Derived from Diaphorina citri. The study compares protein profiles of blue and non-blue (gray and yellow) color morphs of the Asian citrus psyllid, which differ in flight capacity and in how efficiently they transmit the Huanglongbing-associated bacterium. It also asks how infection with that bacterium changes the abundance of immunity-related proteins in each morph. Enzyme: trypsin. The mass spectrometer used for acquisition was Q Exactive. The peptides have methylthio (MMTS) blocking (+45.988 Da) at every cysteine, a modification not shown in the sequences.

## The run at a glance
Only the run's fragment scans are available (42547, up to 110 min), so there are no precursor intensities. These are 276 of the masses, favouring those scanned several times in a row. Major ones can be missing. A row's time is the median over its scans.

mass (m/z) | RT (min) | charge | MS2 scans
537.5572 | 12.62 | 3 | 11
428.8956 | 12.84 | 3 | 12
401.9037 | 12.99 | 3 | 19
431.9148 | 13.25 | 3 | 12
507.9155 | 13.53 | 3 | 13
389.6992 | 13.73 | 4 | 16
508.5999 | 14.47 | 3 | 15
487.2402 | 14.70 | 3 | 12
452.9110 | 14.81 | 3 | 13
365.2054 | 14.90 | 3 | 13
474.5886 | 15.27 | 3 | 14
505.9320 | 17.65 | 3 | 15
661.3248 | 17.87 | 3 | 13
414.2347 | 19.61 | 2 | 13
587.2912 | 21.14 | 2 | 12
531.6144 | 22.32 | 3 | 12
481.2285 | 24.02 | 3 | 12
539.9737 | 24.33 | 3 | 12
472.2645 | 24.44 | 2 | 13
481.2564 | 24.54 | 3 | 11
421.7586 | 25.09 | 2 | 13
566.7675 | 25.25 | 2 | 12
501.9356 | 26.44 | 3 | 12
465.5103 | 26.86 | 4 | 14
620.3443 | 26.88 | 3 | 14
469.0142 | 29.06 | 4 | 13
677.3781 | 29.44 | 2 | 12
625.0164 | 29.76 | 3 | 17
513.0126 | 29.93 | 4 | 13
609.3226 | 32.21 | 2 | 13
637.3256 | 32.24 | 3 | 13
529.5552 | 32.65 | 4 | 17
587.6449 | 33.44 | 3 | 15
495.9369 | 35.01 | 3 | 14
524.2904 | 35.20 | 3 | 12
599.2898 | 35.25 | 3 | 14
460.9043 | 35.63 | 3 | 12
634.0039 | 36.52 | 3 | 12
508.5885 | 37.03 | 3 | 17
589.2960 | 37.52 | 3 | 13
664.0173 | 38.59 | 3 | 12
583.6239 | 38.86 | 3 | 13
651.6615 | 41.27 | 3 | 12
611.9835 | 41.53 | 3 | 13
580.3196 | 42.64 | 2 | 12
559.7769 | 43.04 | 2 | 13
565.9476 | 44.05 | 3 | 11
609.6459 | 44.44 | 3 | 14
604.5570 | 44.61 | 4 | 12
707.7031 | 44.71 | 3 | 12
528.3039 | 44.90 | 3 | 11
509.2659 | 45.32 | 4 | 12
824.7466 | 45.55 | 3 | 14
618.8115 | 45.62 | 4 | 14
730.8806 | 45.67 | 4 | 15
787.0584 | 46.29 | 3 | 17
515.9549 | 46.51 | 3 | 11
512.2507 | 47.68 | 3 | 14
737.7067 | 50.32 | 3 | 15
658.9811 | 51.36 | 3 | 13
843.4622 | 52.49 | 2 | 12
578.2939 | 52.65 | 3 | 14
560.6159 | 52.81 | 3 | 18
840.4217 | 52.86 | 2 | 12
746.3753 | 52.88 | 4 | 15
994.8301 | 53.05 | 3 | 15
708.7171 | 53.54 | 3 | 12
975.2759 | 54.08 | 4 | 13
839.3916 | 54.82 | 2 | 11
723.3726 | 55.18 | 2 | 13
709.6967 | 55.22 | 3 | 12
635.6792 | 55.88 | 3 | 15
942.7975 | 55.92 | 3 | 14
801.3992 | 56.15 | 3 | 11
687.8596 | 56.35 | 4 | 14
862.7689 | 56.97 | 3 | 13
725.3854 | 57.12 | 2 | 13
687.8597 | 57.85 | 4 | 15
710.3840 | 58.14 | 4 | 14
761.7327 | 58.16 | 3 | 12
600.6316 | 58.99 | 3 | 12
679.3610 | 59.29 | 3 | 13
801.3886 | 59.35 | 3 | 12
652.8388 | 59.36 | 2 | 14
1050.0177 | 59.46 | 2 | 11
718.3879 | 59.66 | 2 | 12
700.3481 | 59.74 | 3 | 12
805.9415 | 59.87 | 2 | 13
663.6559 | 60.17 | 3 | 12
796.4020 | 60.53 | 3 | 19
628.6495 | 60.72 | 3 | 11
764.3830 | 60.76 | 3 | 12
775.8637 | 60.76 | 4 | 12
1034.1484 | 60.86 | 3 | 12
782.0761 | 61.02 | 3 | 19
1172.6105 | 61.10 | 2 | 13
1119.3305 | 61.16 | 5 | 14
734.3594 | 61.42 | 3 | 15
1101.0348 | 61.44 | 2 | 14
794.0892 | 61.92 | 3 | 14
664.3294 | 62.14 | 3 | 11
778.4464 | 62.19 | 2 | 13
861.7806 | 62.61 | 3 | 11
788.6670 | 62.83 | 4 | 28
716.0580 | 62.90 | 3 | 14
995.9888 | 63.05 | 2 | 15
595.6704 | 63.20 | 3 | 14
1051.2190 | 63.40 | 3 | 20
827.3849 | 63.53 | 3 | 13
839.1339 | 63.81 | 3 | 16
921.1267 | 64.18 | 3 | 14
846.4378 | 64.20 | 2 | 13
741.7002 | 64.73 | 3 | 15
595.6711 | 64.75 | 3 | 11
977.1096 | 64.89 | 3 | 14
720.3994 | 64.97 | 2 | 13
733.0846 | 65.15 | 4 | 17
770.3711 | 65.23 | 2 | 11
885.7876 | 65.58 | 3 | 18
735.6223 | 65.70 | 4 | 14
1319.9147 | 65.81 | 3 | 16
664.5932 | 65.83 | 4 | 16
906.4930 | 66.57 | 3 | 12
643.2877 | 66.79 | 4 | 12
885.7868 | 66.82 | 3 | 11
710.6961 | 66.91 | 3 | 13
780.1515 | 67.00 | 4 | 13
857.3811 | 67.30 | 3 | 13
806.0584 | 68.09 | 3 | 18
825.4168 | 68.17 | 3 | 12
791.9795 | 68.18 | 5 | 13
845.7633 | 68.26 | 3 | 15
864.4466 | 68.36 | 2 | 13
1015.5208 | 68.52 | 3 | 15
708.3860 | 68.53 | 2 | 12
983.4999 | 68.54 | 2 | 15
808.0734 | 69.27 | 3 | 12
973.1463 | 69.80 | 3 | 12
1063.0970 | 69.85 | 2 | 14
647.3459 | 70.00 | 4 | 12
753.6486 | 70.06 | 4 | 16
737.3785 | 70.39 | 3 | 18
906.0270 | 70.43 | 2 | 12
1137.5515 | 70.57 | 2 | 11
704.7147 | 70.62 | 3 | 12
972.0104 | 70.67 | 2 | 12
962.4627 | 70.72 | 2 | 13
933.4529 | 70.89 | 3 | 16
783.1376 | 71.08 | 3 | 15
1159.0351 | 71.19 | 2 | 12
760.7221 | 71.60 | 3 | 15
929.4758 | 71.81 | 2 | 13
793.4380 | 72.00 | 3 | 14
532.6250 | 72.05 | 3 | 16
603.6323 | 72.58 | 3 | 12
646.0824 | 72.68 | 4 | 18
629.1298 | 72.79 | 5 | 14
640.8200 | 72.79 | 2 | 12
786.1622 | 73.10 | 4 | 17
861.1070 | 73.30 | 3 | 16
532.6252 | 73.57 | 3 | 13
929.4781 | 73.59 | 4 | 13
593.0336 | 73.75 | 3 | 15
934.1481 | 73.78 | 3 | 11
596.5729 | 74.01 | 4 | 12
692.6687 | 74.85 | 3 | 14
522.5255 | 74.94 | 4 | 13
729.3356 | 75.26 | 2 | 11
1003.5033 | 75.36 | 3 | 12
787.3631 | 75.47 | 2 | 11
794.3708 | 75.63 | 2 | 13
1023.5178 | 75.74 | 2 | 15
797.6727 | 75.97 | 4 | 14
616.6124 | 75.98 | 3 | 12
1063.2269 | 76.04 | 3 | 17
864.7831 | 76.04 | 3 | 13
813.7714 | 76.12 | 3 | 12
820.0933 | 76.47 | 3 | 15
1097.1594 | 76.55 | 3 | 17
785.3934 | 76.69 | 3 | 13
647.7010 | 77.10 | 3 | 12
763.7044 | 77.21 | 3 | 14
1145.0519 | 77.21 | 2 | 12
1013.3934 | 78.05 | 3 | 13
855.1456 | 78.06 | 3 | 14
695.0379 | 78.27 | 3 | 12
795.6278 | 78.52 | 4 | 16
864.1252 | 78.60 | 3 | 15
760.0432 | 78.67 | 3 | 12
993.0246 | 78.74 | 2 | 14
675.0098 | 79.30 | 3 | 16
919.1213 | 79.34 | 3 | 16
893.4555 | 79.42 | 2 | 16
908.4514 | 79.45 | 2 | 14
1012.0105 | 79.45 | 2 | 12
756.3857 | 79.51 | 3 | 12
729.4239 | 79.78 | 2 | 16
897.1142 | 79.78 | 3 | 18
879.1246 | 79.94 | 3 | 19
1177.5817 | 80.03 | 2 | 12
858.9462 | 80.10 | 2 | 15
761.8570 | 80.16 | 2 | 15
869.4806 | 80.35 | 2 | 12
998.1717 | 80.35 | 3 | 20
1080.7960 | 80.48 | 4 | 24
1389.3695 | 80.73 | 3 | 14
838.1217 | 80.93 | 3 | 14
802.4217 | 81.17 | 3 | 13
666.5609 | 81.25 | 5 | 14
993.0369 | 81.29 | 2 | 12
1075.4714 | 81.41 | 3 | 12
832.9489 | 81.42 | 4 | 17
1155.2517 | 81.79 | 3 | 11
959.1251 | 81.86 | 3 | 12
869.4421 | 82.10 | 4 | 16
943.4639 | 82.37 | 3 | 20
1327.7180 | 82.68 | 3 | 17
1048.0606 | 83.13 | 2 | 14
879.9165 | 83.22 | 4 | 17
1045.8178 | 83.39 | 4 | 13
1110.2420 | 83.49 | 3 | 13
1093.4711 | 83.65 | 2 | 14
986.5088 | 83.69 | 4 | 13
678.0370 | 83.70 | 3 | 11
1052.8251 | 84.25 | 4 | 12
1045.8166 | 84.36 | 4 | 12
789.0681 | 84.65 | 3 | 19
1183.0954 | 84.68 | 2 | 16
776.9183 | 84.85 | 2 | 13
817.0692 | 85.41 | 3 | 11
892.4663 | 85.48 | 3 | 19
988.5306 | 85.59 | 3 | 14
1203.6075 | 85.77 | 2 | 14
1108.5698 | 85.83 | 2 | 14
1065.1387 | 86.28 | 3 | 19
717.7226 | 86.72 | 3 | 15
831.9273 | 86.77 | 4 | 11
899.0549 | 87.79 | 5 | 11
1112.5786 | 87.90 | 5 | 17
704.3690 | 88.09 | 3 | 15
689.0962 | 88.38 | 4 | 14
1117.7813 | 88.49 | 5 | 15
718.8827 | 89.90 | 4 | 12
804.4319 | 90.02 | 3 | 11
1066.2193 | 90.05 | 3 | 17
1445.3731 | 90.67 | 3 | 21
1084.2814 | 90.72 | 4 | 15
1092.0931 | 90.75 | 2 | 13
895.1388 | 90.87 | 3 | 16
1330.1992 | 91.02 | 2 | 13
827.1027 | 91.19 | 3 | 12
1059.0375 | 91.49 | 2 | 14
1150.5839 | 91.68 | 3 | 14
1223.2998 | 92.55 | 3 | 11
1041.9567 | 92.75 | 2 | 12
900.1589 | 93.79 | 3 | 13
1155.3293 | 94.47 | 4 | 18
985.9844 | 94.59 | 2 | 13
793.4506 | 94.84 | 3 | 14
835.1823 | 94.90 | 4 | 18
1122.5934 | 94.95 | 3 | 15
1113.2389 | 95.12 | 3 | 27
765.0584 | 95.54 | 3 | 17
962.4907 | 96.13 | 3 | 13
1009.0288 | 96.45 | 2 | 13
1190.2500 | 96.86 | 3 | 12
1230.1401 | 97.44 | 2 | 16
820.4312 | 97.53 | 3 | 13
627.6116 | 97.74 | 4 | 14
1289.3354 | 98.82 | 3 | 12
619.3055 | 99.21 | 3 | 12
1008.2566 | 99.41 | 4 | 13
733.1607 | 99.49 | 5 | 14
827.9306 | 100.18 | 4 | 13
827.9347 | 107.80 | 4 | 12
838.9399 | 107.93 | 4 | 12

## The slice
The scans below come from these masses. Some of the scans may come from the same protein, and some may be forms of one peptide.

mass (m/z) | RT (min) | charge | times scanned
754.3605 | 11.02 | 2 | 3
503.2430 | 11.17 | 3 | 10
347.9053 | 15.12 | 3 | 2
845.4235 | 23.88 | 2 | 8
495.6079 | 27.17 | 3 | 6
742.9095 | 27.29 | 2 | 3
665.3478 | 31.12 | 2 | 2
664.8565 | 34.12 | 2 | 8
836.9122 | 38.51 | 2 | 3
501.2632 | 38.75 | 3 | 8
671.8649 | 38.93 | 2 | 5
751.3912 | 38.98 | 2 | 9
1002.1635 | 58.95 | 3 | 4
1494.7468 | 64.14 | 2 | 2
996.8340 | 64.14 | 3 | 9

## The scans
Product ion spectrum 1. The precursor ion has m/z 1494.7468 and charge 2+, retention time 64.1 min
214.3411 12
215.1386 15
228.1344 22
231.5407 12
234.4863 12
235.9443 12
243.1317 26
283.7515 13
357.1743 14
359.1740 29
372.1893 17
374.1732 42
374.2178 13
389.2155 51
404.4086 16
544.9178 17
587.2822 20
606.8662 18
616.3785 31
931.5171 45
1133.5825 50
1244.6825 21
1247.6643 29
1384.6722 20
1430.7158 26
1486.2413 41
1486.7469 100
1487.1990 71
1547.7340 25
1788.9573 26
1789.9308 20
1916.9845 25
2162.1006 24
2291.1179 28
Proposed peptide: EIMVQVEEDQTQIQALSDSLDKVNQK
Chance of being right: 0.60
From: Paramyosin, long form (LOC103508718, A0A3Q0IRX6), if the peptide is right
Annotated peaks:
| m/z | ion |
|---|---|
| 215.1386 | a2 |
| 243.1317 | b2 |
| 357.1743 | int. QVE |
| 359.1740 | int. MVQ |
| 372.1893 | y3-NH3 |
| 374.1732 | b3 |
| 389.2155 | y3 |
| 616.3785 | y5 |
| 931.5171 | y8 |
| 1133.5825 | y10 |
| 1486.2413 | prec-NH3++ |
| 1486.7469 | prec-NH3++ isotope |

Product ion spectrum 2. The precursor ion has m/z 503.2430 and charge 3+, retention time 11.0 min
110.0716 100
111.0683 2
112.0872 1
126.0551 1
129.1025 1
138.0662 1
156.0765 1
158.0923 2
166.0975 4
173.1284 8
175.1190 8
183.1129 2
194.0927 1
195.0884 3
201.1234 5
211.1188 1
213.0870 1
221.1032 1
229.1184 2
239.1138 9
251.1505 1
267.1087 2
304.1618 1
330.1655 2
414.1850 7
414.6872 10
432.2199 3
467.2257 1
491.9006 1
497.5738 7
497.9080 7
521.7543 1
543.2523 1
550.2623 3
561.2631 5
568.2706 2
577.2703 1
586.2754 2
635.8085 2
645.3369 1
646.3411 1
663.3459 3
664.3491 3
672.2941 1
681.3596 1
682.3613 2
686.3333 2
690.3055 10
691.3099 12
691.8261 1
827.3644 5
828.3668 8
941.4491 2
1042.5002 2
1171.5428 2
Proposed peptide: HTVETLHEEQER
Chance of being right: 0.99
From: Paramyosin, long form (LOC103508718, A0A3Q0IRX6)
Annotated peaks:
| m/z | ion |
|---|---|
| 110.0716 | H immonium |
| 112.0872 | R-NH3 immonium |
| 158.0923 | y1-NH3 |
| 173.1284 | int. TV-CO |
| 175.1190 | y1 |
| 183.1129 | int. TV-H2O |
| 201.1234 | int. TV |
| 211.1188 | a2 |
| 221.1032 | b2-H2O |
| 229.1184 | int. VE |
| 239.1138 | b2 |
| 251.1505 | int. LH |
| 267.1087 | int. HE |
| 304.1618 | y2 |
| 330.1655 | int. TVE |
| 414.1850 | y6++ |
| 432.2199 | y3 |
| 467.2257 | b4 |
| 543.2523 | y4-H2O |
| 550.2623 | b5-H2O |
| 561.2631 | y4 |
| 568.2706 | b5 |
| 663.3459 | b6-H2O |
| 672.2941 | y5-H2O |
| 681.3596 | b6 |
| 690.3055 | y5 |
| 827.3644 | y6 |

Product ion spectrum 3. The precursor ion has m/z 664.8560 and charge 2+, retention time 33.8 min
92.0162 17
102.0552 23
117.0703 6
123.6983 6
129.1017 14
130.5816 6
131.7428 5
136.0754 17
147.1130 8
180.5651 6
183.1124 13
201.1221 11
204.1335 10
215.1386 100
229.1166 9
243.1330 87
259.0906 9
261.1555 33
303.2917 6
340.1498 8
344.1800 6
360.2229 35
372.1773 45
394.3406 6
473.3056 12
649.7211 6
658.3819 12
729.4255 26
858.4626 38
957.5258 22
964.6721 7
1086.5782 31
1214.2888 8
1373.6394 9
Proposed peptide: LEEVEANAIVGGK
Chance of being right: 0.99
From: Paramyosin, long form (LOC103508718, A0A3Q0IRX6)
Annotated peaks:
| m/z | ion |
|---|---|
| 102.0552 | E immonium |
| 129.1017 | y1-H2O |
| 147.1130 | y1 |
| 201.1221 | int. EV-CO |
| 204.1335 | y2 |
| 215.1386 | a2 |
| 229.1166 | int. EV |
| 243.1330 | b2 |
| 259.0906 | int. EE |
| 261.1555 | y3 |
| 344.1800 | a3 |
| 360.2229 | y4 |
| 372.1773 | b3 |
| 473.3056 | y5 |
| 658.3819 | y7 |
| 729.4255 | y8 |
| 858.4626 | y9 |
| 957.5258 | y10 |
| 1086.5782 | y11 |

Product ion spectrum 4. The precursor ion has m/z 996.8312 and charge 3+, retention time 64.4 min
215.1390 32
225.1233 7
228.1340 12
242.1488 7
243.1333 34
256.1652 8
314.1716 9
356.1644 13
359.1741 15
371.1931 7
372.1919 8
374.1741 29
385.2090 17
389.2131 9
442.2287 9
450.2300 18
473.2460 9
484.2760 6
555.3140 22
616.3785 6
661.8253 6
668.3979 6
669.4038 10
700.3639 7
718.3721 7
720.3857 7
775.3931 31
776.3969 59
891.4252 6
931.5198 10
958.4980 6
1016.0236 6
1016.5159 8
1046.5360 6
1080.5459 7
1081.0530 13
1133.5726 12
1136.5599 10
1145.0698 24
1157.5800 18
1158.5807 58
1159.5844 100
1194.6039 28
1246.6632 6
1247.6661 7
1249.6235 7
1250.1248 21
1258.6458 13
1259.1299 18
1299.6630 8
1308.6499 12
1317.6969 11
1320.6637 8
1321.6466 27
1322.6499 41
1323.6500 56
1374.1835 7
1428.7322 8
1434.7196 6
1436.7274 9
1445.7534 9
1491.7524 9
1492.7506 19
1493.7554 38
Proposed peptide: EIMVQVEEDQTQIQALSDSLDKVNQK
Chance of being right: 0.99
From: Paramyosin, long form (LOC103508718, A0A3Q0IRX6)
Annotated peaks:
| m/z | ion |
|---|---|
| 215.1390 | a2 |
| 225.1233 | b2-H2O |
| 243.1333 | b2 |
| 356.1644 | b3-H2O |
| 359.1741 | int. MVQ |
| 372.1919 | y3-NH3 |
| 374.1741 | b3 |
| 389.2131 | y3 |
| 473.2460 | b4 |
| 616.3785 | y5 |
| 700.3639 | b6 |
| 931.5198 | y8 |
| 958.4980 | y17++ |
| 1016.0236 | y18++ |
| 1046.5360 | y9 |
| 1080.5459 | y19++ |
| 1081.0530 | y19++ isotope |
| 1133.5726 | y10 |
| 1136.5599 | y20-NH3++ |
| 1145.0698 | y20++ |
| 1194.6039 | y21++ |
| 1246.6632 | y11 |
| 1247.6661 | y11 isotope |
| 1249.6235 | y22-H2O++ |
| 1250.1248 | y22-NH3++ |
| 1258.6458 | y22++ |
| 1299.6630 | y23-NH3++ |
| 1317.6969 | y12 |
| 1428.7322 | y13-NH3 |
| 1445.7534 | y13 |

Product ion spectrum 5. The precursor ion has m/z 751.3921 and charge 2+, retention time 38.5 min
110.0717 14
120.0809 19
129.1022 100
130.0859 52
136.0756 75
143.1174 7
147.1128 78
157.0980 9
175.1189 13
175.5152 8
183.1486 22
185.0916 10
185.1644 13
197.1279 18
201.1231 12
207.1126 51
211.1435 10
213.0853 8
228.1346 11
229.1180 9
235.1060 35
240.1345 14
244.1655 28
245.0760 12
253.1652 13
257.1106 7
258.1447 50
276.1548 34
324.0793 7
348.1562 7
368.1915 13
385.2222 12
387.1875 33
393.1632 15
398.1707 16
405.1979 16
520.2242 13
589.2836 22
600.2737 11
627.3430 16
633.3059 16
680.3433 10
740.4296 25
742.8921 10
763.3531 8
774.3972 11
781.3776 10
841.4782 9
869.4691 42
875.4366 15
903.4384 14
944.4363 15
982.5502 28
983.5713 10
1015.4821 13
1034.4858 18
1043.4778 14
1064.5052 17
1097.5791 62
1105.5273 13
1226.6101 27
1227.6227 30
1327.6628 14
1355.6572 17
Proposed peptide: LRDLELELDEEK
Chance of being right: 0.99
From: Paramyosin, long form (LOC103508718, A0A3Q0IRX6)
Annotated peaks:
| m/z | ion |
|---|---|
| 129.1022 | y1-H2O |
| 130.0859 | y1-NH3 |
| 147.1128 | y1 |
| 201.1231 | int. DL-CO |
| 229.1180 | int. DL |
| 245.0760 | int. DE |
| 253.1652 | b2-NH3 |
| 258.1447 | y2-H2O |
| 276.1548 | y2 |
| 368.1915 | b3-NH3 |
| 385.2222 | b3 |
| 387.1875 | y3-H2O |
| 405.1979 | y3 |
| 520.2242 | y4 |
| 627.3430 | b5 |
| 633.3059 | y5 |
| 740.4296 | b6 |
| 841.4782 | a7 |
| 869.4691 | b7 |
| 875.4366 | y7 |
| 982.5502 | b8 |
| 1097.5791 | b9 |
| 1226.6101 | b10 |
| 1227.6227 | b10 isotope |
| 1327.6628 | a11 |
| 1355.6572 | b11 |

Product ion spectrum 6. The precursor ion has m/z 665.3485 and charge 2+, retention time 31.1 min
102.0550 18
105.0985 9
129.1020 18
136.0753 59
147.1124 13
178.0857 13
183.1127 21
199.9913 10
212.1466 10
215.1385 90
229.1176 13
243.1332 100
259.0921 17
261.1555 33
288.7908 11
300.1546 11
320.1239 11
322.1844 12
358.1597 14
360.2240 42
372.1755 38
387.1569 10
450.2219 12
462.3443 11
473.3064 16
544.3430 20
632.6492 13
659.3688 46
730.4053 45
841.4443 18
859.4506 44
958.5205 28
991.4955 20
Relative to scan 3, the neutral mass is about 0.98 Da heavier. Shared peaks include that scan's b2, b3, y1, y3, y4 and y5. Moved by the same mass: scan 3's y7 to 659.3688, y8 to 730.4053, y9 to 859.4506, y10 to 958.5205.
Proposed peptide: LEEVEAN[Deamidated]AIVGGK
Chance of being right: 0.99
From: Paramyosin, long form (LOC103508718, A0A3Q0IRX6)
Annotated peaks:
| m/z | ion |
|---|---|
| 102.0550 | E immonium |
| 129.1020 | y1-H2O |
| 147.1124 | y1 |
| 215.1385 | a2 |
| 229.1176 | int. EV |
| 243.1332 | b2 |
| 259.0921 | int. EE |
| 261.1555 | y3 |
| 300.1546 | int. VEA |
| 358.1597 | int. EEV |
| 360.2240 | y4 |
| 372.1755 | b3 |
| 473.3064 | y5 |
| 544.3430 | y6 |
| 659.3688 | y7 |
| 730.4053 | y8 |
| 841.4443 | y9-H2O |
| 859.4506 | y9 |
| 958.5205 | y10 |

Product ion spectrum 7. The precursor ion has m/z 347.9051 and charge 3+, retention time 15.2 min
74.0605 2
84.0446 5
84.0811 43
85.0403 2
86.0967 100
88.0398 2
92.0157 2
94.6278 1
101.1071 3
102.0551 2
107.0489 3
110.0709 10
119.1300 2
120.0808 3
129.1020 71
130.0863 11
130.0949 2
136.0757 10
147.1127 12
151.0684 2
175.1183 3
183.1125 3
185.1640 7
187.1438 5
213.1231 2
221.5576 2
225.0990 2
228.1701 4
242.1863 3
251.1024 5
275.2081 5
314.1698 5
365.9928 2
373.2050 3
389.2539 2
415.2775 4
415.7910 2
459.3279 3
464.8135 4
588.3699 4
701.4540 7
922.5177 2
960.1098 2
Proposed peptide: IVKIEAIKK
Chance of being right: 0.99
From: Paramyosin, long form (LOC103508718, A0A3Q0IRX6)
Annotated peaks:
| m/z | ion |
|---|---|
| 74.0605 | y1++ |
| 84.0446 | E-H2O immonium |
| 84.0811 | K-NH3 immonium |
| 86.0967 | L/I immonium |
| 101.1071 | K immonium |
| 102.0551 | E immonium |
| 129.1020 | y1-H2O |
| 130.0863 | y1-NH3 |
| 147.1127 | y1 |
| 185.1640 | a2 |
| 228.1701 | int. VK |
| 242.1863 | int. KI |
| 275.2081 | y2 |
| 314.1698 | int. IEA |
| 415.2775 | y7++ |
| 459.3279 | y4 |
| 464.8135 | y8++ |
| 588.3699 | y5 |
| 701.4540 | y6 |

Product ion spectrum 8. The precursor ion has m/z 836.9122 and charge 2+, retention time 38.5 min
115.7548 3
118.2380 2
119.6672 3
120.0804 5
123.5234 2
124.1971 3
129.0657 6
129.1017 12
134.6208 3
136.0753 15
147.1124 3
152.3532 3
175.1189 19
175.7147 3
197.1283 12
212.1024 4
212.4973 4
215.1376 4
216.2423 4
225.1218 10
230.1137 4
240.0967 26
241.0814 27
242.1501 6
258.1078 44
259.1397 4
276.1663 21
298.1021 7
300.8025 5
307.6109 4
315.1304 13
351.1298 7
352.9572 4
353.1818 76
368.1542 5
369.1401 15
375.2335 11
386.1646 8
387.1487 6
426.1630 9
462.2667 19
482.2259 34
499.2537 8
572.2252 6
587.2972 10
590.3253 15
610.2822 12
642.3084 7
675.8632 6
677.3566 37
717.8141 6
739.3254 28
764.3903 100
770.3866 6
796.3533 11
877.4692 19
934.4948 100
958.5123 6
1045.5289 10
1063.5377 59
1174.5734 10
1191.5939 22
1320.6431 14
Proposed peptide: [Gln->pyro-Glu]-QLQEQEGLSSQSVTR
Chance of being right: 0.99
From: Paramyosin, long form (LOC103508718, A0A3Q0IRX6)
Annotated peaks:
| m/z | ion |
|---|---|
| 175.1189 | y1 |
| 197.1283 | a2 |
| 225.1218 | b2 |
| 230.1137 | int. QE-CO |
| 240.0967 | int. QE-H2O |
| 242.1501 | int. LQ |
| 258.1078 | int. QE |
| 259.1397 | y2-NH3 |
| 276.1663 | y2 |
| 315.1304 | int. QEG |
| 353.1818 | b3 |
| 368.1542 | int. QEQ-H2O |
| 369.1401 | int. EQE-H2O |
| 375.2335 | y3 |
| 386.1646 | int. QEQ |
| 387.1487 | int. EQE |
| 462.2667 | y4 |
| 482.2259 | b4 |
| 499.2537 | int. LQEQ |
| 587.2972 | y11-H2O++ |
| 590.3253 | y5 |
| 610.2822 | b5 |
| 677.3566 | y6 |
| 739.3254 | b6 |
| 764.3903 | y7 |
| 796.3533 | b7 |
| 877.4692 | y8 |
| 934.4948 | y9 |
| 1045.5289 | y10-H2O |
| 1063.5377 | y10 |
| 1174.5734 | y11-NH3 |
| 1191.5939 | y11 |
| 1320.6431 | y12 |

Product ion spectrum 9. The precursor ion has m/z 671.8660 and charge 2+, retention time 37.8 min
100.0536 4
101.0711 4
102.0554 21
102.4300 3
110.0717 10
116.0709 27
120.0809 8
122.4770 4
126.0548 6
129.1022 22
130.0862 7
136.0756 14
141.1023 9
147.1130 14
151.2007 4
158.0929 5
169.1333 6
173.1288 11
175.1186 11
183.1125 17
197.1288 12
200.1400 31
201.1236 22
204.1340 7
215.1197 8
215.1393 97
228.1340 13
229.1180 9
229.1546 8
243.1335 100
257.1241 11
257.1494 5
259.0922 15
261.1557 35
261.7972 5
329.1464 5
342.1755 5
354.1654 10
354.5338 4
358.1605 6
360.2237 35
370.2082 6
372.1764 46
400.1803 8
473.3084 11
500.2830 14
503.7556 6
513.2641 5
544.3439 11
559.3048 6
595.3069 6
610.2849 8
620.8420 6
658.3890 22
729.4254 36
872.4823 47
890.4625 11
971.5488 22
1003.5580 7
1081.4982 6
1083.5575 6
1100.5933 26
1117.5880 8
Against scan 3, the neutral mass is about 14.02 Da heavier. The peaks in common include that scan's b3, y1, y2, y3, y4, y5, y7 and y8. Shifted by that mass: that scan's y9 to 872.4823, y10 to 971.5488, y11 to 1100.5933.
Proposed peptide: LEEVE[Methyl]ANAIVGGK
Chance of being right: 0.90
From: Paramyosin, long form (LOC103508718, A0A3Q0IRX6)
Annotated peaks:
| m/z | ion |
|---|---|
| 102.0554 | E immonium |
| 129.1022 | y1-H2O |
| 130.0862 | y1-NH3 |
| 147.1130 | y1 |
| 201.1236 | int. EV-CO |
| 204.1340 | y2 |
| 215.1393 | a2 |
| 229.1180 | int. EV |
| 243.1335 | b2 |
| 257.1241 | int. ANA |
| 259.0922 | int. EE |
| 261.1557 | y3 |
| 329.1464 | int. E[Methyl]AN |
| 354.1654 | b3-H2O |
| 358.1605 | int. EEV |
| 360.2237 | y4 |
| 370.2082 | int. ANAI |
| 372.1764 | b3 |
| 400.1803 | int. E[Methyl]ANA |
| 473.3084 | y5 |
| 544.3439 | y6 |
| 658.3890 | y7 |
| 729.4254 | y8 |
| 872.4823 | y9 |
| 971.5488 | y10 |
| 1083.5575 | y11-NH3 |
| 1100.5933 | y11 |

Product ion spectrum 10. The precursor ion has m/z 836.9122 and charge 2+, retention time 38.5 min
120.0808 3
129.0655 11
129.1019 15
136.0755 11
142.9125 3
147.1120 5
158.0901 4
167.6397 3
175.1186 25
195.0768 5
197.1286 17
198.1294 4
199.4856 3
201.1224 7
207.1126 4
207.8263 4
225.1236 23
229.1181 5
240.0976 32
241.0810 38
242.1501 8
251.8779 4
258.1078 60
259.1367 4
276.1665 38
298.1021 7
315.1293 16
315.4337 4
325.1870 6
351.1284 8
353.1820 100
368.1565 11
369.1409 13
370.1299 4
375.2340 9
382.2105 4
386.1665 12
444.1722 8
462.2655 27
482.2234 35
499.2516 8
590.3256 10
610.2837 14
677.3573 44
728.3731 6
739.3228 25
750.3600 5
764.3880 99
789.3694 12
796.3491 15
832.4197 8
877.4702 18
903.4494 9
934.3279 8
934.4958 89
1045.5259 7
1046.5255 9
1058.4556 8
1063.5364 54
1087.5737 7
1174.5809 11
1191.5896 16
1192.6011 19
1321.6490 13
Same precursor as scan 8 and at about the same time. The peaks in common include scan 8's y4, y5, y6, y7, y8, y9, y10 and y11.
Proposed peptide: [Gln->pyro-Glu]-QLQEQEGLSSQSVTR
Chance of being right: 0.99
From: Paramyosin, long form (LOC103508718, A0A3Q0IRX6)
Annotated peaks:
| m/z | ion |
|---|---|
| 158.0901 | y1-NH3 |
| 175.1186 | y1 |
| 197.1286 | a2 |
| 198.1294 | a2 isotope |
| 201.1224 | int. LS |
| 207.1126 | b2-H2O |
| 225.1236 | b2 |
| 240.0976 | int. QE-H2O |
| 242.1501 | int. LQ |
| 258.1078 | int. QE |
| 259.1367 | y2-NH3 |
| 276.1665 | y2 |
| 315.1293 | int. QEG |
| 325.1870 | a3 |
| 353.1820 | b3 |
| 368.1565 | int. QEQ-H2O |
| 375.2340 | y3 |
| 386.1665 | int. QEQ |
| 444.1722 | int. EQEG |
| 462.2655 | y4 |
| 482.2234 | b4 |
| 499.2516 | int. LQEQ |
| 590.3256 | y5 |
| 610.2837 | b5 |
| 677.3573 | y6 |
| 739.3228 | b6 |
| 764.3880 | y7 |
| 796.3491 | b7 |
| 877.4702 | y8 |
| 934.4958 | y9 |
| 1045.5259 | y10-H2O |
| 1063.5364 | y10 |
| 1191.5896 | y11 |
| 1192.6011 | y11 isotope |

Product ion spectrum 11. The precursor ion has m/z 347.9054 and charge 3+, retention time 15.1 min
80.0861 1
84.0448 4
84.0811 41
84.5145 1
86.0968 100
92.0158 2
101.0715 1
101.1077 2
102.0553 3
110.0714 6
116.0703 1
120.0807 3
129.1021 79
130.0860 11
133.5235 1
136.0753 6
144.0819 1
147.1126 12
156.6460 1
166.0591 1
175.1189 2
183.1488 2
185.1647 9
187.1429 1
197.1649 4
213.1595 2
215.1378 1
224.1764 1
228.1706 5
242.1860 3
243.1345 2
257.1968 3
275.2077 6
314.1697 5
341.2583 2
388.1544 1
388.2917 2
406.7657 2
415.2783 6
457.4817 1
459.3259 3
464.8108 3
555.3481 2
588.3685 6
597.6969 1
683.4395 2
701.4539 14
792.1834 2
The same precursor as scan 7 and at about the same time. Recurring here: that scan's y1, y2, y4, y5, y6, y7++ and y8++.
Proposed peptide: IVKIEAIKK
Chance of being right: 0.99
From: Paramyosin, long form (LOC103508718, A0A3Q0IRX6)
Annotated peaks:
| m/z | ion |
|---|---|
| 84.0448 | E-H2O immonium |
| 84.0811 | K-NH3 immonium |
| 86.0968 | L/I immonium |
| 101.1077 | K immonium |
| 102.0553 | E immonium |
| 129.1021 | y1-H2O |
| 130.0860 | y1-NH3 |
| 147.1126 | y1 |
| 185.1647 | a2 |
| 213.1595 | b2 |
| 215.1378 | int. IE-CO |
| 228.1706 | int. VK |
| 242.1860 | int. KI |
| 243.1345 | int. IE |
| 257.1968 | y2-H2O |
| 275.2077 | y2 |
| 314.1697 | int. IEA |
| 341.2583 | b3 |
| 388.2917 | y3 |
| 406.7657 | y7-NH3++ |
| 415.2783 | y7++ |
| 459.3259 | y4 |
| 464.8108 | y8++ |
| 588.3685 | y5 |
| 683.4395 | y6-H2O |
| 701.4539 | y6 |

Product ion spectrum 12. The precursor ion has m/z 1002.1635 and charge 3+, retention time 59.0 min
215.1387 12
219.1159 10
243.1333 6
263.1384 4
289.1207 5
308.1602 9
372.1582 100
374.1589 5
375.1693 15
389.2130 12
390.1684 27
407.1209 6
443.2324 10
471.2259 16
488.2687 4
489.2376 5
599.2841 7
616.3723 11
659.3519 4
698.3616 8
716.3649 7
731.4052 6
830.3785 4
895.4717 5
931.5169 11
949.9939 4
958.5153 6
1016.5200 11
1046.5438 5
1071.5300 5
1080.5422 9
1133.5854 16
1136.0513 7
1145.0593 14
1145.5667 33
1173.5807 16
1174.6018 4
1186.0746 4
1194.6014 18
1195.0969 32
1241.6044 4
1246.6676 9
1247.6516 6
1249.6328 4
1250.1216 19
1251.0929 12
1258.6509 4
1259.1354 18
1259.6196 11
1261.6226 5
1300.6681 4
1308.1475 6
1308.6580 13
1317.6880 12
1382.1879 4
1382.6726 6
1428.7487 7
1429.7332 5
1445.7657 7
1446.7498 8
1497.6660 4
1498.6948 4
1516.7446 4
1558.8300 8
Relative to scan 4, the neutral mass is about 16.00 Da heavier. Shared peaks include that scan's y11, y12, y13, y17++, y19++, y20++, y21++ and y22++. Shifted by that mass: that scan's b3 to 390.1684, b4 to 489.2376, b6 to 716.3649.
Proposed peptide: EIM[Oxidation]VQVEEDQTQIQALSDSLDKVNQK
Chance of being right: 0.99
From: Paramyosin, long form (LOC103508718, A0A3Q0IRX6)
Annotated peaks:
| m/z | ion |
|---|---|
| 215.1387 | a2 |
| 243.1333 | b2 |
| 372.1582 | b3-H2O |
| 375.1693 | int. M[Oxidation]VQ |
| 389.2130 | y3 |
| 390.1684 | b3 |
| 471.2259 | b4-H2O |
| 489.2376 | b4 |
| 599.2841 | b5-H2O |
| 616.3723 | y5 |
| 659.3519 | y12++ |
| 698.3616 | b6-H2O |
| 716.3649 | b6 |
| 731.4052 | y6 |
| 931.5169 | y8 |
| 949.9939 | y17-NH3++ |
| 958.5153 | y17++ |
| 1046.5438 | y9 |
| 1071.5300 | y19-H2O++ |
| 1080.5422 | y19++ |
| 1133.5854 | y10 |
| 1136.0513 | y20-H2O++ |
| 1145.0593 | y20++ |
| 1145.5667 | y20++ isotope |
| 1186.0746 | y21-NH3++ |
| 1194.6014 | y21++ |
| 1195.0969 | y21++ isotope |
| 1246.6676 | y11 |
| 1249.6328 | y22-H2O++ |
| 1250.1216 | b22-H2O++ |
| 1258.6509 | y22++ |
| 1300.6681 | y12-NH3 |
| 1308.1475 | y23++ |
| 1308.6580 | b23++ |
| 1317.6880 | y12 |
| 1428.7487 | y13-NH3 |
| 1429.7332 | y25-NH3++ |
| 1445.7657 | y13 |
| 1558.8300 | y14 |

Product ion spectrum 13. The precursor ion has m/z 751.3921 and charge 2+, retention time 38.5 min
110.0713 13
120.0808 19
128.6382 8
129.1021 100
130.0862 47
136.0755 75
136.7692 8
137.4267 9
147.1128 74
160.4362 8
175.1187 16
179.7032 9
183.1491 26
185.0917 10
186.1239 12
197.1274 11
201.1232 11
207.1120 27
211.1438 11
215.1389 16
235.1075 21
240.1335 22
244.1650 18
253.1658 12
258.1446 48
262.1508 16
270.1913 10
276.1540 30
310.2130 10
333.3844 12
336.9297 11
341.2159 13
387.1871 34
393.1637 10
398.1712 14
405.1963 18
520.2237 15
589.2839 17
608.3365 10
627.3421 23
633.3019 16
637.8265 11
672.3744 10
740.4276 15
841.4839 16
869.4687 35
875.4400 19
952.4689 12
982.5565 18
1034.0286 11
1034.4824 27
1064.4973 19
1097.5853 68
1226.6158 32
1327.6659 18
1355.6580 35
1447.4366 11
Same precursor as scan 5 and at about the same time. Recurring here: that scan's b10, b11, y1, y2, y3, y4, y5 and y7.
Proposed peptide: LRDLELELDEEK
Chance of being right: 0.99
From: Paramyosin, long form (LOC103508718, A0A3Q0IRX6)
Annotated peaks:
| m/z | ion |
|---|---|
| 129.1021 | y1-H2O |
| 130.0862 | y1-NH3 |
| 147.1128 | y1 |
| 253.1658 | b2-NH3 |
| 258.1446 | y2-H2O |
| 270.1913 | b2 |
| 276.1540 | y2 |
| 387.1871 | y3-H2O |
| 405.1963 | y3 |
| 520.2237 | y4 |
| 627.3421 | b5 |
| 633.3019 | y5 |
| 740.4276 | b6 |
| 869.4687 | b7 |
| 875.4400 | y7 |
| 982.5565 | b8 |
| 1097.5853 | b9 |
| 1226.6158 | b10 |
| 1327.6659 | a11 |
| 1355.6580 | b11 |

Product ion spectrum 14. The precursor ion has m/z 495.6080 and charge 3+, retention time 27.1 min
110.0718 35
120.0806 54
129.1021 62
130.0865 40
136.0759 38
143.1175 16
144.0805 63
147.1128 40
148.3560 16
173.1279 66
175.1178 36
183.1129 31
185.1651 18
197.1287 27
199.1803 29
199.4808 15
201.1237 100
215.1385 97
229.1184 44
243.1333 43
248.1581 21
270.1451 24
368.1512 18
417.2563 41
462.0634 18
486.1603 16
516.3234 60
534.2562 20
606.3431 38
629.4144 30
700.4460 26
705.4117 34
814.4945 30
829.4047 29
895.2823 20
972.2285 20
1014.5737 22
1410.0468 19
Compared with scan 3, the neutral mass is about 156.10 Da heavier. Shared peaks include that scan's b2. Shifted by that mass: that scan's y3 to 417.2563 (y4 here), y4 to 516.3234 (y5 here), y5 to 629.4144 (y6 here), y7 to 814.4945 (y8 here), y9 to 1014.5737 (y10 here).
Proposed peptide: LEEVEANAIVGGKR
Chance of being right: 0.99
From: Paramyosin, long form (LOC103508718, A0A3Q0IRX6)
Annotated peaks:
| m/z | ion |
|---|---|
| 175.1178 | y1 |
| 215.1385 | a2 |
| 243.1333 | b2 |
| 417.2563 | y4 |
| 516.3234 | y5 |
| 629.4144 | y6 |
| 700.4460 | y7 |
| 814.4945 | y8 |
| 1014.5737 | y10 |

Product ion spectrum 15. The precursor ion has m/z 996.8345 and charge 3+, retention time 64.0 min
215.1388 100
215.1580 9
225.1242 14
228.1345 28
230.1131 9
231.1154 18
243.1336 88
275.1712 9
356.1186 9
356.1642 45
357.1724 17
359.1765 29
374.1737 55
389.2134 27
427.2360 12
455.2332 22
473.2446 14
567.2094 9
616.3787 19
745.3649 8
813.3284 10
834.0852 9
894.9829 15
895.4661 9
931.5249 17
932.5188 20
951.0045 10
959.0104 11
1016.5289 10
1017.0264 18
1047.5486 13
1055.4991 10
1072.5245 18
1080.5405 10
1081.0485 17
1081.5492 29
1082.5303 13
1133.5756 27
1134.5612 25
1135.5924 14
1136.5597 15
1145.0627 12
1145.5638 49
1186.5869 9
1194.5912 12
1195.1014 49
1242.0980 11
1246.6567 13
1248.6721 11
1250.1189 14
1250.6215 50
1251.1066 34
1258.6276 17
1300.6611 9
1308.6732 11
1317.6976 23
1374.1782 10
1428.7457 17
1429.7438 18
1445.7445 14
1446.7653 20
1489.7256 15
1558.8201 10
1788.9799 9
The same precursor as scan 4 and at about the same time. The peaks in common include that scan's y10, y11, y12, y13, y19++, y20++, y21++ and y22++.
Proposed peptide: EIMVQVEEDQTQIQALSDSLDKVNQK
Chance of being right: 0.99
From: Paramyosin, long form (LOC103508718, A0A3Q0IRX6)
Annotated peaks:
| m/z | ion |
|---|---|
| 215.1388 | a2 |
| 225.1242 | b2-H2O |
| 228.1345 | int. VQ |
| 230.1131 | int. QT |
| 231.1154 | int. MV |
| 243.1336 | b2 |
| 275.1712 | y2 |
| 356.1642 | b3-H2O |
| 359.1765 | int. MVQ |
| 374.1737 | b3 |
| 389.2134 | y3 |
| 455.2332 | b4-H2O |
| 473.2446 | b4 |
| 616.3787 | y5 |
| 931.5249 | y8 |
| 1080.5405 | y19++ |
| 1081.0485 | y19++ isotope |
| 1081.5492 | y19++ 2nd isotope |
| 1133.5756 | y10 |
| 1136.5597 | y20-NH3++ |
| 1145.0627 | y20++ |
| 1194.5912 | y21++ |
| 1242.0980 | b22-H2O++ |
| 1246.6567 | y11 |
| 1250.1189 | y22-NH3++ |
| 1251.1066 | b22++ |
| 1258.6276 | y22++ |
| 1317.6976 | y12 |
| 1428.7457 | y13-NH3 |
| 1429.7438 | y13-NH3 isotope |
| 1445.7445 | y13 |

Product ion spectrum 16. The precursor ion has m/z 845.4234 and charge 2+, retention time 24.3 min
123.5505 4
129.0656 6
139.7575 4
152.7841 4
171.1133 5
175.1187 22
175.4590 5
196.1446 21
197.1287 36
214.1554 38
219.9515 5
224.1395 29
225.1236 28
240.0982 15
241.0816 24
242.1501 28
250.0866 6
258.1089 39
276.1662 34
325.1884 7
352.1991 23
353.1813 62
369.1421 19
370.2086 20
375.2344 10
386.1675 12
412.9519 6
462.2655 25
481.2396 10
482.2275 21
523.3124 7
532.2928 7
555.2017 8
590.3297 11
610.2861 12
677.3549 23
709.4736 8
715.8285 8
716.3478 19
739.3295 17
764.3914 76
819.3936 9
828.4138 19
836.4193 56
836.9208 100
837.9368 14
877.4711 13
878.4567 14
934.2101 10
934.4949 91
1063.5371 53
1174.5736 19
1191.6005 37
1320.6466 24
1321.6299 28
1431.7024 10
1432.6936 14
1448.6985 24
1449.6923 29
Relative to scan 8, the neutral mass is about 17.02 Da heavier. Recurring here: scan 8's y5, y6, y7, y8, y9, y10, y11 and y12. Shifted by that mass: that scan's b2 to 242.1501, b3 to 370.2086.
Proposed peptide: QLQEQEGLSSQSVTR
Chance of being right: 0.99
From: Paramyosin, long form (LOC103508718, A0A3Q0IRX6)
Annotated peaks:
| m/z | ion |
|---|---|
| 171.1133 | int. GL |
| 175.1187 | y1 |
| 214.1554 | a2 |
| 224.1395 | b2-H2O |
| 225.1236 | b2-NH3 |
| 240.0982 | int. QE-H2O |
| 242.1501 | b2 |
| 258.1089 | int. QE |
| 276.1662 | y2 |
| 352.1991 | b3-H2O |
| 353.1813 | b3-NH3 |
| 370.2086 | b3 |
| 375.2344 | y3 |
| 386.1675 | int. QEQ |
| 462.2655 | y4 |
| 481.2396 | b4-H2O |
| 482.2275 | b4-NH3 |
| 590.3297 | y5 |
| 610.2861 | b5-NH3 |
| 677.3549 | y6 |
| 739.3295 | b6-NH3 |
| 764.3914 | y7 |
| 836.4193 | prec-H2O++ |
| 836.9208 | prec-H2O++ isotope |
| 877.4711 | y8 |
| 934.4949 | y9 |
| 1063.5371 | y10 |
| 1174.5736 | y11-NH3 |
| 1191.6005 | y11 |
| 1320.6466 | y12 |
| 1448.6985 | y13 |
| 1449.6923 | y13 isotope |

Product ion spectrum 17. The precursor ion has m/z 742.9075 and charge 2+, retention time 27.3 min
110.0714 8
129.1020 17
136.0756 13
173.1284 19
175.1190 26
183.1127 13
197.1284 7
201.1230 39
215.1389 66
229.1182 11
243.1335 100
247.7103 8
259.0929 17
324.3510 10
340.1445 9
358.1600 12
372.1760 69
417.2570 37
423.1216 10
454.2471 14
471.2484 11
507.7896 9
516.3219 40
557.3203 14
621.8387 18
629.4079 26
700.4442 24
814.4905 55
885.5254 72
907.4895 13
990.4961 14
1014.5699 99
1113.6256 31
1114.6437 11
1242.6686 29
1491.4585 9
The same neutral mass as scan 14, in a different charge state and at about the same time. Recurring here: that scan's b2, y1, y4, y5, y6, y7, y8 and y10.
Proposed peptide: LEEVEANAIVGGKR
Chance of being right: 0.99
From: Paramyosin, long form (LOC103508718, A0A3Q0IRX6)
Annotated peaks:
| m/z | ion |
|---|---|
| 175.1190 | y1 |
| 201.1230 | int. EV-CO |
| 215.1389 | a2 |
| 229.1182 | int. EV |
| 243.1335 | b2 |
| 259.0929 | int. EE |
| 358.1600 | int. EEV |
| 372.1760 | b3 |
| 417.2570 | y4 |
| 471.2484 | b4 |
| 507.7896 | y10++ |
| 516.3219 | y5 |
| 557.3203 | y11++ |
| 621.8387 | y12++ |
| 629.4079 | y6 |
| 700.4442 | y7 |
| 814.4905 | y8 |
| 885.5254 | y9 |
| 1014.5699 | y10 |
| 1113.6256 | y11 |
| 1242.6686 | y12 |

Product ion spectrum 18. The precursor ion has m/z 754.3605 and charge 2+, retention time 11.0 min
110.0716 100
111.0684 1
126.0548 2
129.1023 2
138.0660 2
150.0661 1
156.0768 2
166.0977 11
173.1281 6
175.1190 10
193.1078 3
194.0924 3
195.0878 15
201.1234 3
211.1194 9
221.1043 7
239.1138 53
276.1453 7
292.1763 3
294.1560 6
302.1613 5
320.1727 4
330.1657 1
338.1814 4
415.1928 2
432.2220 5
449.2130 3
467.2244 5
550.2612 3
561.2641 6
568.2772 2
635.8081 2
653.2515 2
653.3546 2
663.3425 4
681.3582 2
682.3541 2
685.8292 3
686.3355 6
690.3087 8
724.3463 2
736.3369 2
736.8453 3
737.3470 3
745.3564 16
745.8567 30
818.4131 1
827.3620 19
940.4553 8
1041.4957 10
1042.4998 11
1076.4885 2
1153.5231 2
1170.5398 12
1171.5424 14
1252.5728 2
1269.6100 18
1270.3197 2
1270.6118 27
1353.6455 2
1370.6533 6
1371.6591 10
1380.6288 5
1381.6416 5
The same neutral mass as scan 2, in a different charge state and at about the same time. The peaks in common include that scan's b4, b5, b6, y1, y3, y4, y5 and y6.
Proposed peptide: HTVETLHEEQER
Chance of being right: 0.99
From: Paramyosin, long form (LOC103508718, A0A3Q0IRX6)
Annotated peaks:
| m/z | ion |
|---|---|
| 110.0716 | H immonium |
| 173.1281 | int. TV-CO |
| 175.1190 | y1 |
| 201.1234 | int. TV |
| 211.1194 | a2 |
| 221.1043 | b2-H2O |
| 239.1138 | b2 |
| 320.1727 | b3-H2O |
| 330.1657 | int. TVE |
| 338.1814 | b3 |
| 415.1928 | y3-NH3 |
| 432.2220 | y3 |
| 449.2130 | b4-H2O |
| 467.2244 | b4 |
| 550.2612 | b5-H2O |
| 561.2641 | y4 |
| 568.2772 | b5 |
| 663.3425 | b6-H2O |
| 681.3582 | b6 |
| 685.8292 | y11++ |
| 690.3087 | y5 |
| 745.3564 | prec-H2O++ |
| 745.8567 | prec-NH3++ |
| 818.4131 | b7 |
| 827.3620 | y6 |
| 940.4553 | y7 |
| 1041.4957 | y8 |
| 1042.4998 | y8 isotope |
| 1076.4885 | b9 |
| 1153.5231 | y9-NH3 |
| 1170.5398 | y9 |
| 1171.5424 | y9 isotope |
| 1252.5728 | y10-NH3 |
| 1269.6100 | y10 |
| 1270.6118 | y10 isotope |
| 1353.6455 | y11-NH3 |
| 1370.6533 | y11 |
| 1371.6591 | y11 isotope |

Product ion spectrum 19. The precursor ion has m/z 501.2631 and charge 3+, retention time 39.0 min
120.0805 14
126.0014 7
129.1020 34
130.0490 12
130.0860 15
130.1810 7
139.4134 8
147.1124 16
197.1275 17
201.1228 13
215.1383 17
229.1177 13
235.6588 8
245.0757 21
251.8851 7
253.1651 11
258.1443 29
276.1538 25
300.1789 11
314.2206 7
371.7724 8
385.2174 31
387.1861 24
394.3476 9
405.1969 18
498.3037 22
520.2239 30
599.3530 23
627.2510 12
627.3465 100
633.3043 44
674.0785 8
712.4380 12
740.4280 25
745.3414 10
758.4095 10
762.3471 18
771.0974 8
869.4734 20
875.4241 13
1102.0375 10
Same neutral mass as scan 5, in a different charge state. Recurring here: that scan's b6, b7, y1, y2, y3, y4, y5 and y7.
Proposed peptide: LRDLELELDEEK
Chance of being right: 0.99
From: Paramyosin, long form (LOC103508718, A0A3Q0IRX6)
Annotated peaks:
| m/z | ion |
|---|---|
| 129.1020 | y1-H2O |
| 130.0860 | y1-NH3 |
| 147.1124 | y1 |
| 201.1228 | int. DL-CO |
| 229.1177 | int. DL |
| 245.0757 | int. DE |
| 253.1651 | b2-NH3 |
| 258.1443 | y2-H2O |
| 276.1538 | y2 |
| 385.2174 | b3 |
| 387.1861 | y3-H2O |
| 405.1969 | y3 |
| 498.3037 | b4 |
| 520.2239 | y4 |
| 599.3530 | a5 |
| 627.3465 | b5 |
| 633.3043 | y5 |
| 712.4380 | a6 |
| 740.4280 | b6 |
| 762.3471 | y6 |
| 869.4734 | b7 |
| 875.4241 | y7 |

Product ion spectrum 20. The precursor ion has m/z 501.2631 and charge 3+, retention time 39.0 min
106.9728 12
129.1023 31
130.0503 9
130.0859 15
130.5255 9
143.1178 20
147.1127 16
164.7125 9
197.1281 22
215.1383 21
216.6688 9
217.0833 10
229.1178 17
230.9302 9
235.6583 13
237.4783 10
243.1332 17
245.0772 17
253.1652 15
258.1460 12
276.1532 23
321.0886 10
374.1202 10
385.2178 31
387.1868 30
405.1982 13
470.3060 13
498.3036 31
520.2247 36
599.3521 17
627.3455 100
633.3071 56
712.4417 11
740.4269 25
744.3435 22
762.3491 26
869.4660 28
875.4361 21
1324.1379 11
The same precursor as scan 19 and at about the same time. Recurring here: scan 19's b7, y1, y2, y3, y4, y5, y6 and y7.
Proposed peptide: LRDLELELDEEK
Chance of being right: 0.99
From: Paramyosin, long form (LOC103508718, A0A3Q0IRX6)
Annotated peaks:
| m/z | ion |
|---|---|
| 129.1023 | y1-H2O |
| 130.0859 | y1-NH3 |
| 147.1127 | y1 |
| 215.1383 | int. LE-CO |
| 217.0833 | int. DE-CO |
| 229.1178 | int. DL |
| 243.1332 | int. LE |
| 245.0772 | int. DE |
| 253.1652 | b2-NH3 |
| 258.1460 | y2-H2O |
| 276.1532 | y2 |
| 374.1202 | int. DEE |
| 385.2178 | b3 |
| 387.1868 | y3-H2O |
| 405.1982 | y3 |
| 470.3060 | a4 |
| 498.3036 | b4 |
| 520.2247 | y4 |
| 599.3521 | a5 |
| 627.3455 | b5 |
| 633.3071 | y5 |
| 740.4269 | b6 |
| 744.3435 | y6-H2O |
| 762.3491 | y6 |
| 869.4660 | b7 |
| 875.4361 | y7 |

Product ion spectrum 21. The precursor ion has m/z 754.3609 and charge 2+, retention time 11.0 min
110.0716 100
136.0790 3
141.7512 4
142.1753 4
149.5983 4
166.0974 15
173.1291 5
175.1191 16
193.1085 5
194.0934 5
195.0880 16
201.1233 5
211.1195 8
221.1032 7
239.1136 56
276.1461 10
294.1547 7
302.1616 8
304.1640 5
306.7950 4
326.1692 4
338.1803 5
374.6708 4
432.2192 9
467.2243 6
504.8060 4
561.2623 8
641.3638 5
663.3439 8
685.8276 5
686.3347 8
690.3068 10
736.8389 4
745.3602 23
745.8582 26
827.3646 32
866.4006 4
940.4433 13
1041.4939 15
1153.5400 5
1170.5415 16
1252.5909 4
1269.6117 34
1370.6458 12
Same neutral mass as scan 2, in a different charge state and at about the same time. The peaks in common include that scan's b2, b4, y1, y2, y3, y4, y5 and y6.
Proposed peptide: HTVETLHEEQER
Chance of being right: 0.99
From: Paramyosin, long form (LOC103508718, A0A3Q0IRX6)
Annotated peaks:
| m/z | ion |
|---|---|
| 110.0716 | H immonium |
| 173.1291 | int. TV-CO |
| 175.1191 | y1 |
| 201.1233 | int. TV |
| 211.1195 | a2 |
| 221.1032 | b2-H2O |
| 239.1136 | b2 |
| 304.1640 | y2 |
| 338.1803 | b3 |
| 432.2192 | y3 |
| 467.2243 | b4 |
| 561.2623 | y4 |
| 663.3439 | b6-H2O |
| 685.8276 | y11++ |
| 686.3347 | y11++ isotope |
| 690.3068 | y5 |
| 745.3602 | prec-H2O++ |
| 745.8582 | prec-NH3++ |
| 827.3646 | y6 |
| 940.4433 | y7 |
| 1041.4939 | y8 |
| 1170.5415 | y9 |
| 1252.5909 | y10-NH3 |
| 1269.6117 | y10 |
| 1370.6458 | y11 |

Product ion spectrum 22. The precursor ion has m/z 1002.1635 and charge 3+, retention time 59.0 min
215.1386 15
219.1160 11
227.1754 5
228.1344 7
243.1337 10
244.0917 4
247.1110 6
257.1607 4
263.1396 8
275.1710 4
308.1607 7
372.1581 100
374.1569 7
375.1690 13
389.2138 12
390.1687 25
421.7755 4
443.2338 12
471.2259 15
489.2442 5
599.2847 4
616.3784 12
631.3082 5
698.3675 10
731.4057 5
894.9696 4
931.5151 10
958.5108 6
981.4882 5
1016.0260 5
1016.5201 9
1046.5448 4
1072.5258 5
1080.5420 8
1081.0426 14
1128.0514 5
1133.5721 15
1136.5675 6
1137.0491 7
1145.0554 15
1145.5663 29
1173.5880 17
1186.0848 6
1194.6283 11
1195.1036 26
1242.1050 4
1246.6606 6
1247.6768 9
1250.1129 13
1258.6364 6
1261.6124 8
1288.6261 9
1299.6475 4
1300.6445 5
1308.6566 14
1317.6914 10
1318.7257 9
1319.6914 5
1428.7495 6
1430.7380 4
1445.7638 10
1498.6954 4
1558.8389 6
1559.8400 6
Same precursor as scan 12 and at about the same time. Recurring here: scan 12's y11, y12, y13, y14, y17++, y19++, y20++ and y22++.
Proposed peptide: EIM[Oxidation]VQVEEDQTQIQALSDSLDKVNQK
Chance of being right: 0.99
From: Paramyosin, long form (LOC103508718, A0A3Q0IRX6)
Annotated peaks:
| m/z | ion |
|---|---|
| 215.1386 | a2 |
| 219.1160 | int. M[Oxidation]V-CO |
| 228.1344 | int. VQ |
| 243.1337 | b2 |
| 244.0917 | int. DQ |
| 247.1110 | int. M[Oxidation]V |
| 257.1607 | y2-H2O |
| 275.1710 | y2 |
| 372.1581 | b3-H2O |
| 375.1690 | int. M[Oxidation]VQ |
| 389.2138 | y3 |
| 390.1687 | b3 |
| 471.2259 | b4-H2O |
| 489.2442 | b4 |
| 599.2847 | b5-H2O |
| 616.3784 | y5 |
| 698.3675 | b6-H2O |
| 731.4057 | y6 |
| 931.5151 | y8 |
| 958.5108 | y17++ |
| 1016.0260 | y18++ |
| 1016.5201 | y18++ isotope |
| 1046.5448 | y9 |
| 1080.5420 | y19++ |
| 1081.0426 | y19++ isotope |
| 1133.5721 | y10 |
| 1136.5675 | y20-NH3++ |
| 1145.0554 | y20++ |
| 1145.5663 | y20++ isotope |
| 1186.0848 | y21-NH3++ |
| 1246.6606 | y11 |
| 1250.1129 | b22-H2O++ |
| 1258.6364 | y22++ |
| 1299.6475 | b23-H2O++ |
| 1308.6566 | b23++ |
| 1317.6914 | y12 |
| 1428.7495 | y13-NH3 |
| 1445.7638 | y13 |
| 1558.8389 | y14 |
| 1559.8400 | y14 isotope |

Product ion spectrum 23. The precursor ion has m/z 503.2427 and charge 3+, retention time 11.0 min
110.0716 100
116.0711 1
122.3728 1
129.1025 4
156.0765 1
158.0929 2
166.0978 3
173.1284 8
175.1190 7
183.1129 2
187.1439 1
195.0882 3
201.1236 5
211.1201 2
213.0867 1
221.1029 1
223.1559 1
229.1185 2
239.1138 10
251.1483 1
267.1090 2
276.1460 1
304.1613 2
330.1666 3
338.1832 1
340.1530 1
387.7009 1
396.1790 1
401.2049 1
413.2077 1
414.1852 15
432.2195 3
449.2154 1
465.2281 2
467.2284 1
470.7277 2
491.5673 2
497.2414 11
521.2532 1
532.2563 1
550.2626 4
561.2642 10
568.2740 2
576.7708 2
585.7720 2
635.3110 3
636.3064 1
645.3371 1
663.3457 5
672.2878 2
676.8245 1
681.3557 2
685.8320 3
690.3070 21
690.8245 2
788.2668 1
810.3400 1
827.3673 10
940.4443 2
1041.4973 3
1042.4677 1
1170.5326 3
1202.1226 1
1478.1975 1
Same neutral mass as scan 18, at another charge and at about the same time. The peaks in common include that scan's y3, y4, y5, y6, y7, y8, y9 and y11++.
Proposed peptide: HTVETLHEEQER
Chance of being right: 0.99
From: Paramyosin, long form (LOC103508718, A0A3Q0IRX6)
Annotated peaks:
| m/z | ion |
|---|---|
| 110.0716 | H immonium |
| 158.0929 | y1-NH3 |
| 173.1284 | int. TV-CO |
| 175.1190 | y1 |
| 183.1129 | int. TV-H2O |
| 201.1236 | int. TV |
| 211.1201 | a2 |
| 221.1029 | b2-H2O |
| 223.1559 | int. LH-CO |
| 229.1185 | int. VE |
| 239.1138 | b2 |
| 251.1483 | int. LH |
| 267.1090 | int. HE |
| 304.1613 | y2 |
| 330.1666 | int. TVE |
| 338.1832 | b3 |
| 414.1852 | y6++ |
| 432.2195 | y3 |
| 449.2154 | b4-H2O |
| 465.2281 | b8-H2O++ |
| 467.2284 | b4 |
| 470.7277 | y7++ |
| 497.2414 | prec-H2O+++ |
| 521.2532 | y8++ |
| 550.2626 | b5-H2O |
| 561.2642 | y4 |
| 568.2740 | b5 |
| 576.7708 | y9-H2O++ |
| 585.7720 | y9++ |
| 635.3110 | y10++ |
| 663.3457 | b6-H2O |
| 672.2878 | y5-H2O |
| 676.8245 | y11-H2O++ |
| 681.3557 | b6 |
| 685.8320 | y11++ |
| 690.3070 | y5 |
| 810.3400 | y6-NH3 |
| 827.3673 | y6 |
| 940.4443 | y7 |
| 1041.4973 | y8 |
| 1170.5326 | y9 |

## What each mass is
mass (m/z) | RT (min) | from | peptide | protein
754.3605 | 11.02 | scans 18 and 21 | HTVETLHEEQER | Paramyosin, long form (A0A3Q0IRX6)
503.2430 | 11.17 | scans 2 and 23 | HTVETLHEEQER | Paramyosin, long form (A0A3Q0IRX6)
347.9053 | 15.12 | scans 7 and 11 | IVKIEAIKK | Paramyosin, long form (A0A3Q0IRX6)
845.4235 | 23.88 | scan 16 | QLQEQEGLSSQSVTR | Paramyosin, long form (A0A3Q0IRX6)
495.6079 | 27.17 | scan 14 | LEEVEANAIVGGKR | Paramyosin, long form (A0A3Q0IRX6)
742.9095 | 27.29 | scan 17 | LEEVEANAIVGGKR | Paramyosin, long form (A0A3Q0IRX6)
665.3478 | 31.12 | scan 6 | LEEVEAN[Deamidated]AIVGGK | Paramyosin, long form (A0A3Q0IRX6)
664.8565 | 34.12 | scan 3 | LEEVEANAIVGGK | Paramyosin, long form (A0A3Q0IRX6)
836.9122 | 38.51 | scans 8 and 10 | [Gln->pyro-Glu]-QLQEQEGLSSQSVTR | Paramyosin, long form (A0A3Q0IRX6)
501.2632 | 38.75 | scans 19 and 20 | LRDLELELDEEK | Paramyosin, long form (A0A3Q0IRX6)
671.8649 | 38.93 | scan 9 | LEEVE[Methyl]ANAIVGGK | Paramyosin, long form (A0A3Q0IRX6)
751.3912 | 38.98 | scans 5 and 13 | LRDLELELDEEK | Paramyosin, long form (A0A3Q0IRX6)
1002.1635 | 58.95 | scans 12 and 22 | EIM[Oxidation]VQVEEDQTQIQALSDSLDKVNQK | Paramyosin, long form (A0A3Q0IRX6)
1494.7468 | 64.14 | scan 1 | EIMVQVEEDQTQIQALSDSLDKVNQK (uncertain) | Paramyosin, long form (A0A3Q0IRX6), if the peptide is right
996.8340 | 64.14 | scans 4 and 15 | EIMVQVEEDQTQIQALSDSLDKVNQK | Paramyosin, long form (A0A3Q0IRX6)

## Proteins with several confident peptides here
- Scans 2, 3, 4, 5, 6, 7, 8, 9, 10, 11, 12, 13, 14, 15, 16, 17, 18, 19, 20, 21, 22 and 23: 7 peptides of Paramyosin, long form (LOC103508718, A0A3Q0IRX6). These scans cover residues 1164-1184, 1197-1210, 1219-1230, 1249-1274 and 1281-1295 of its 1349 residues. Scan 1 may belong here too.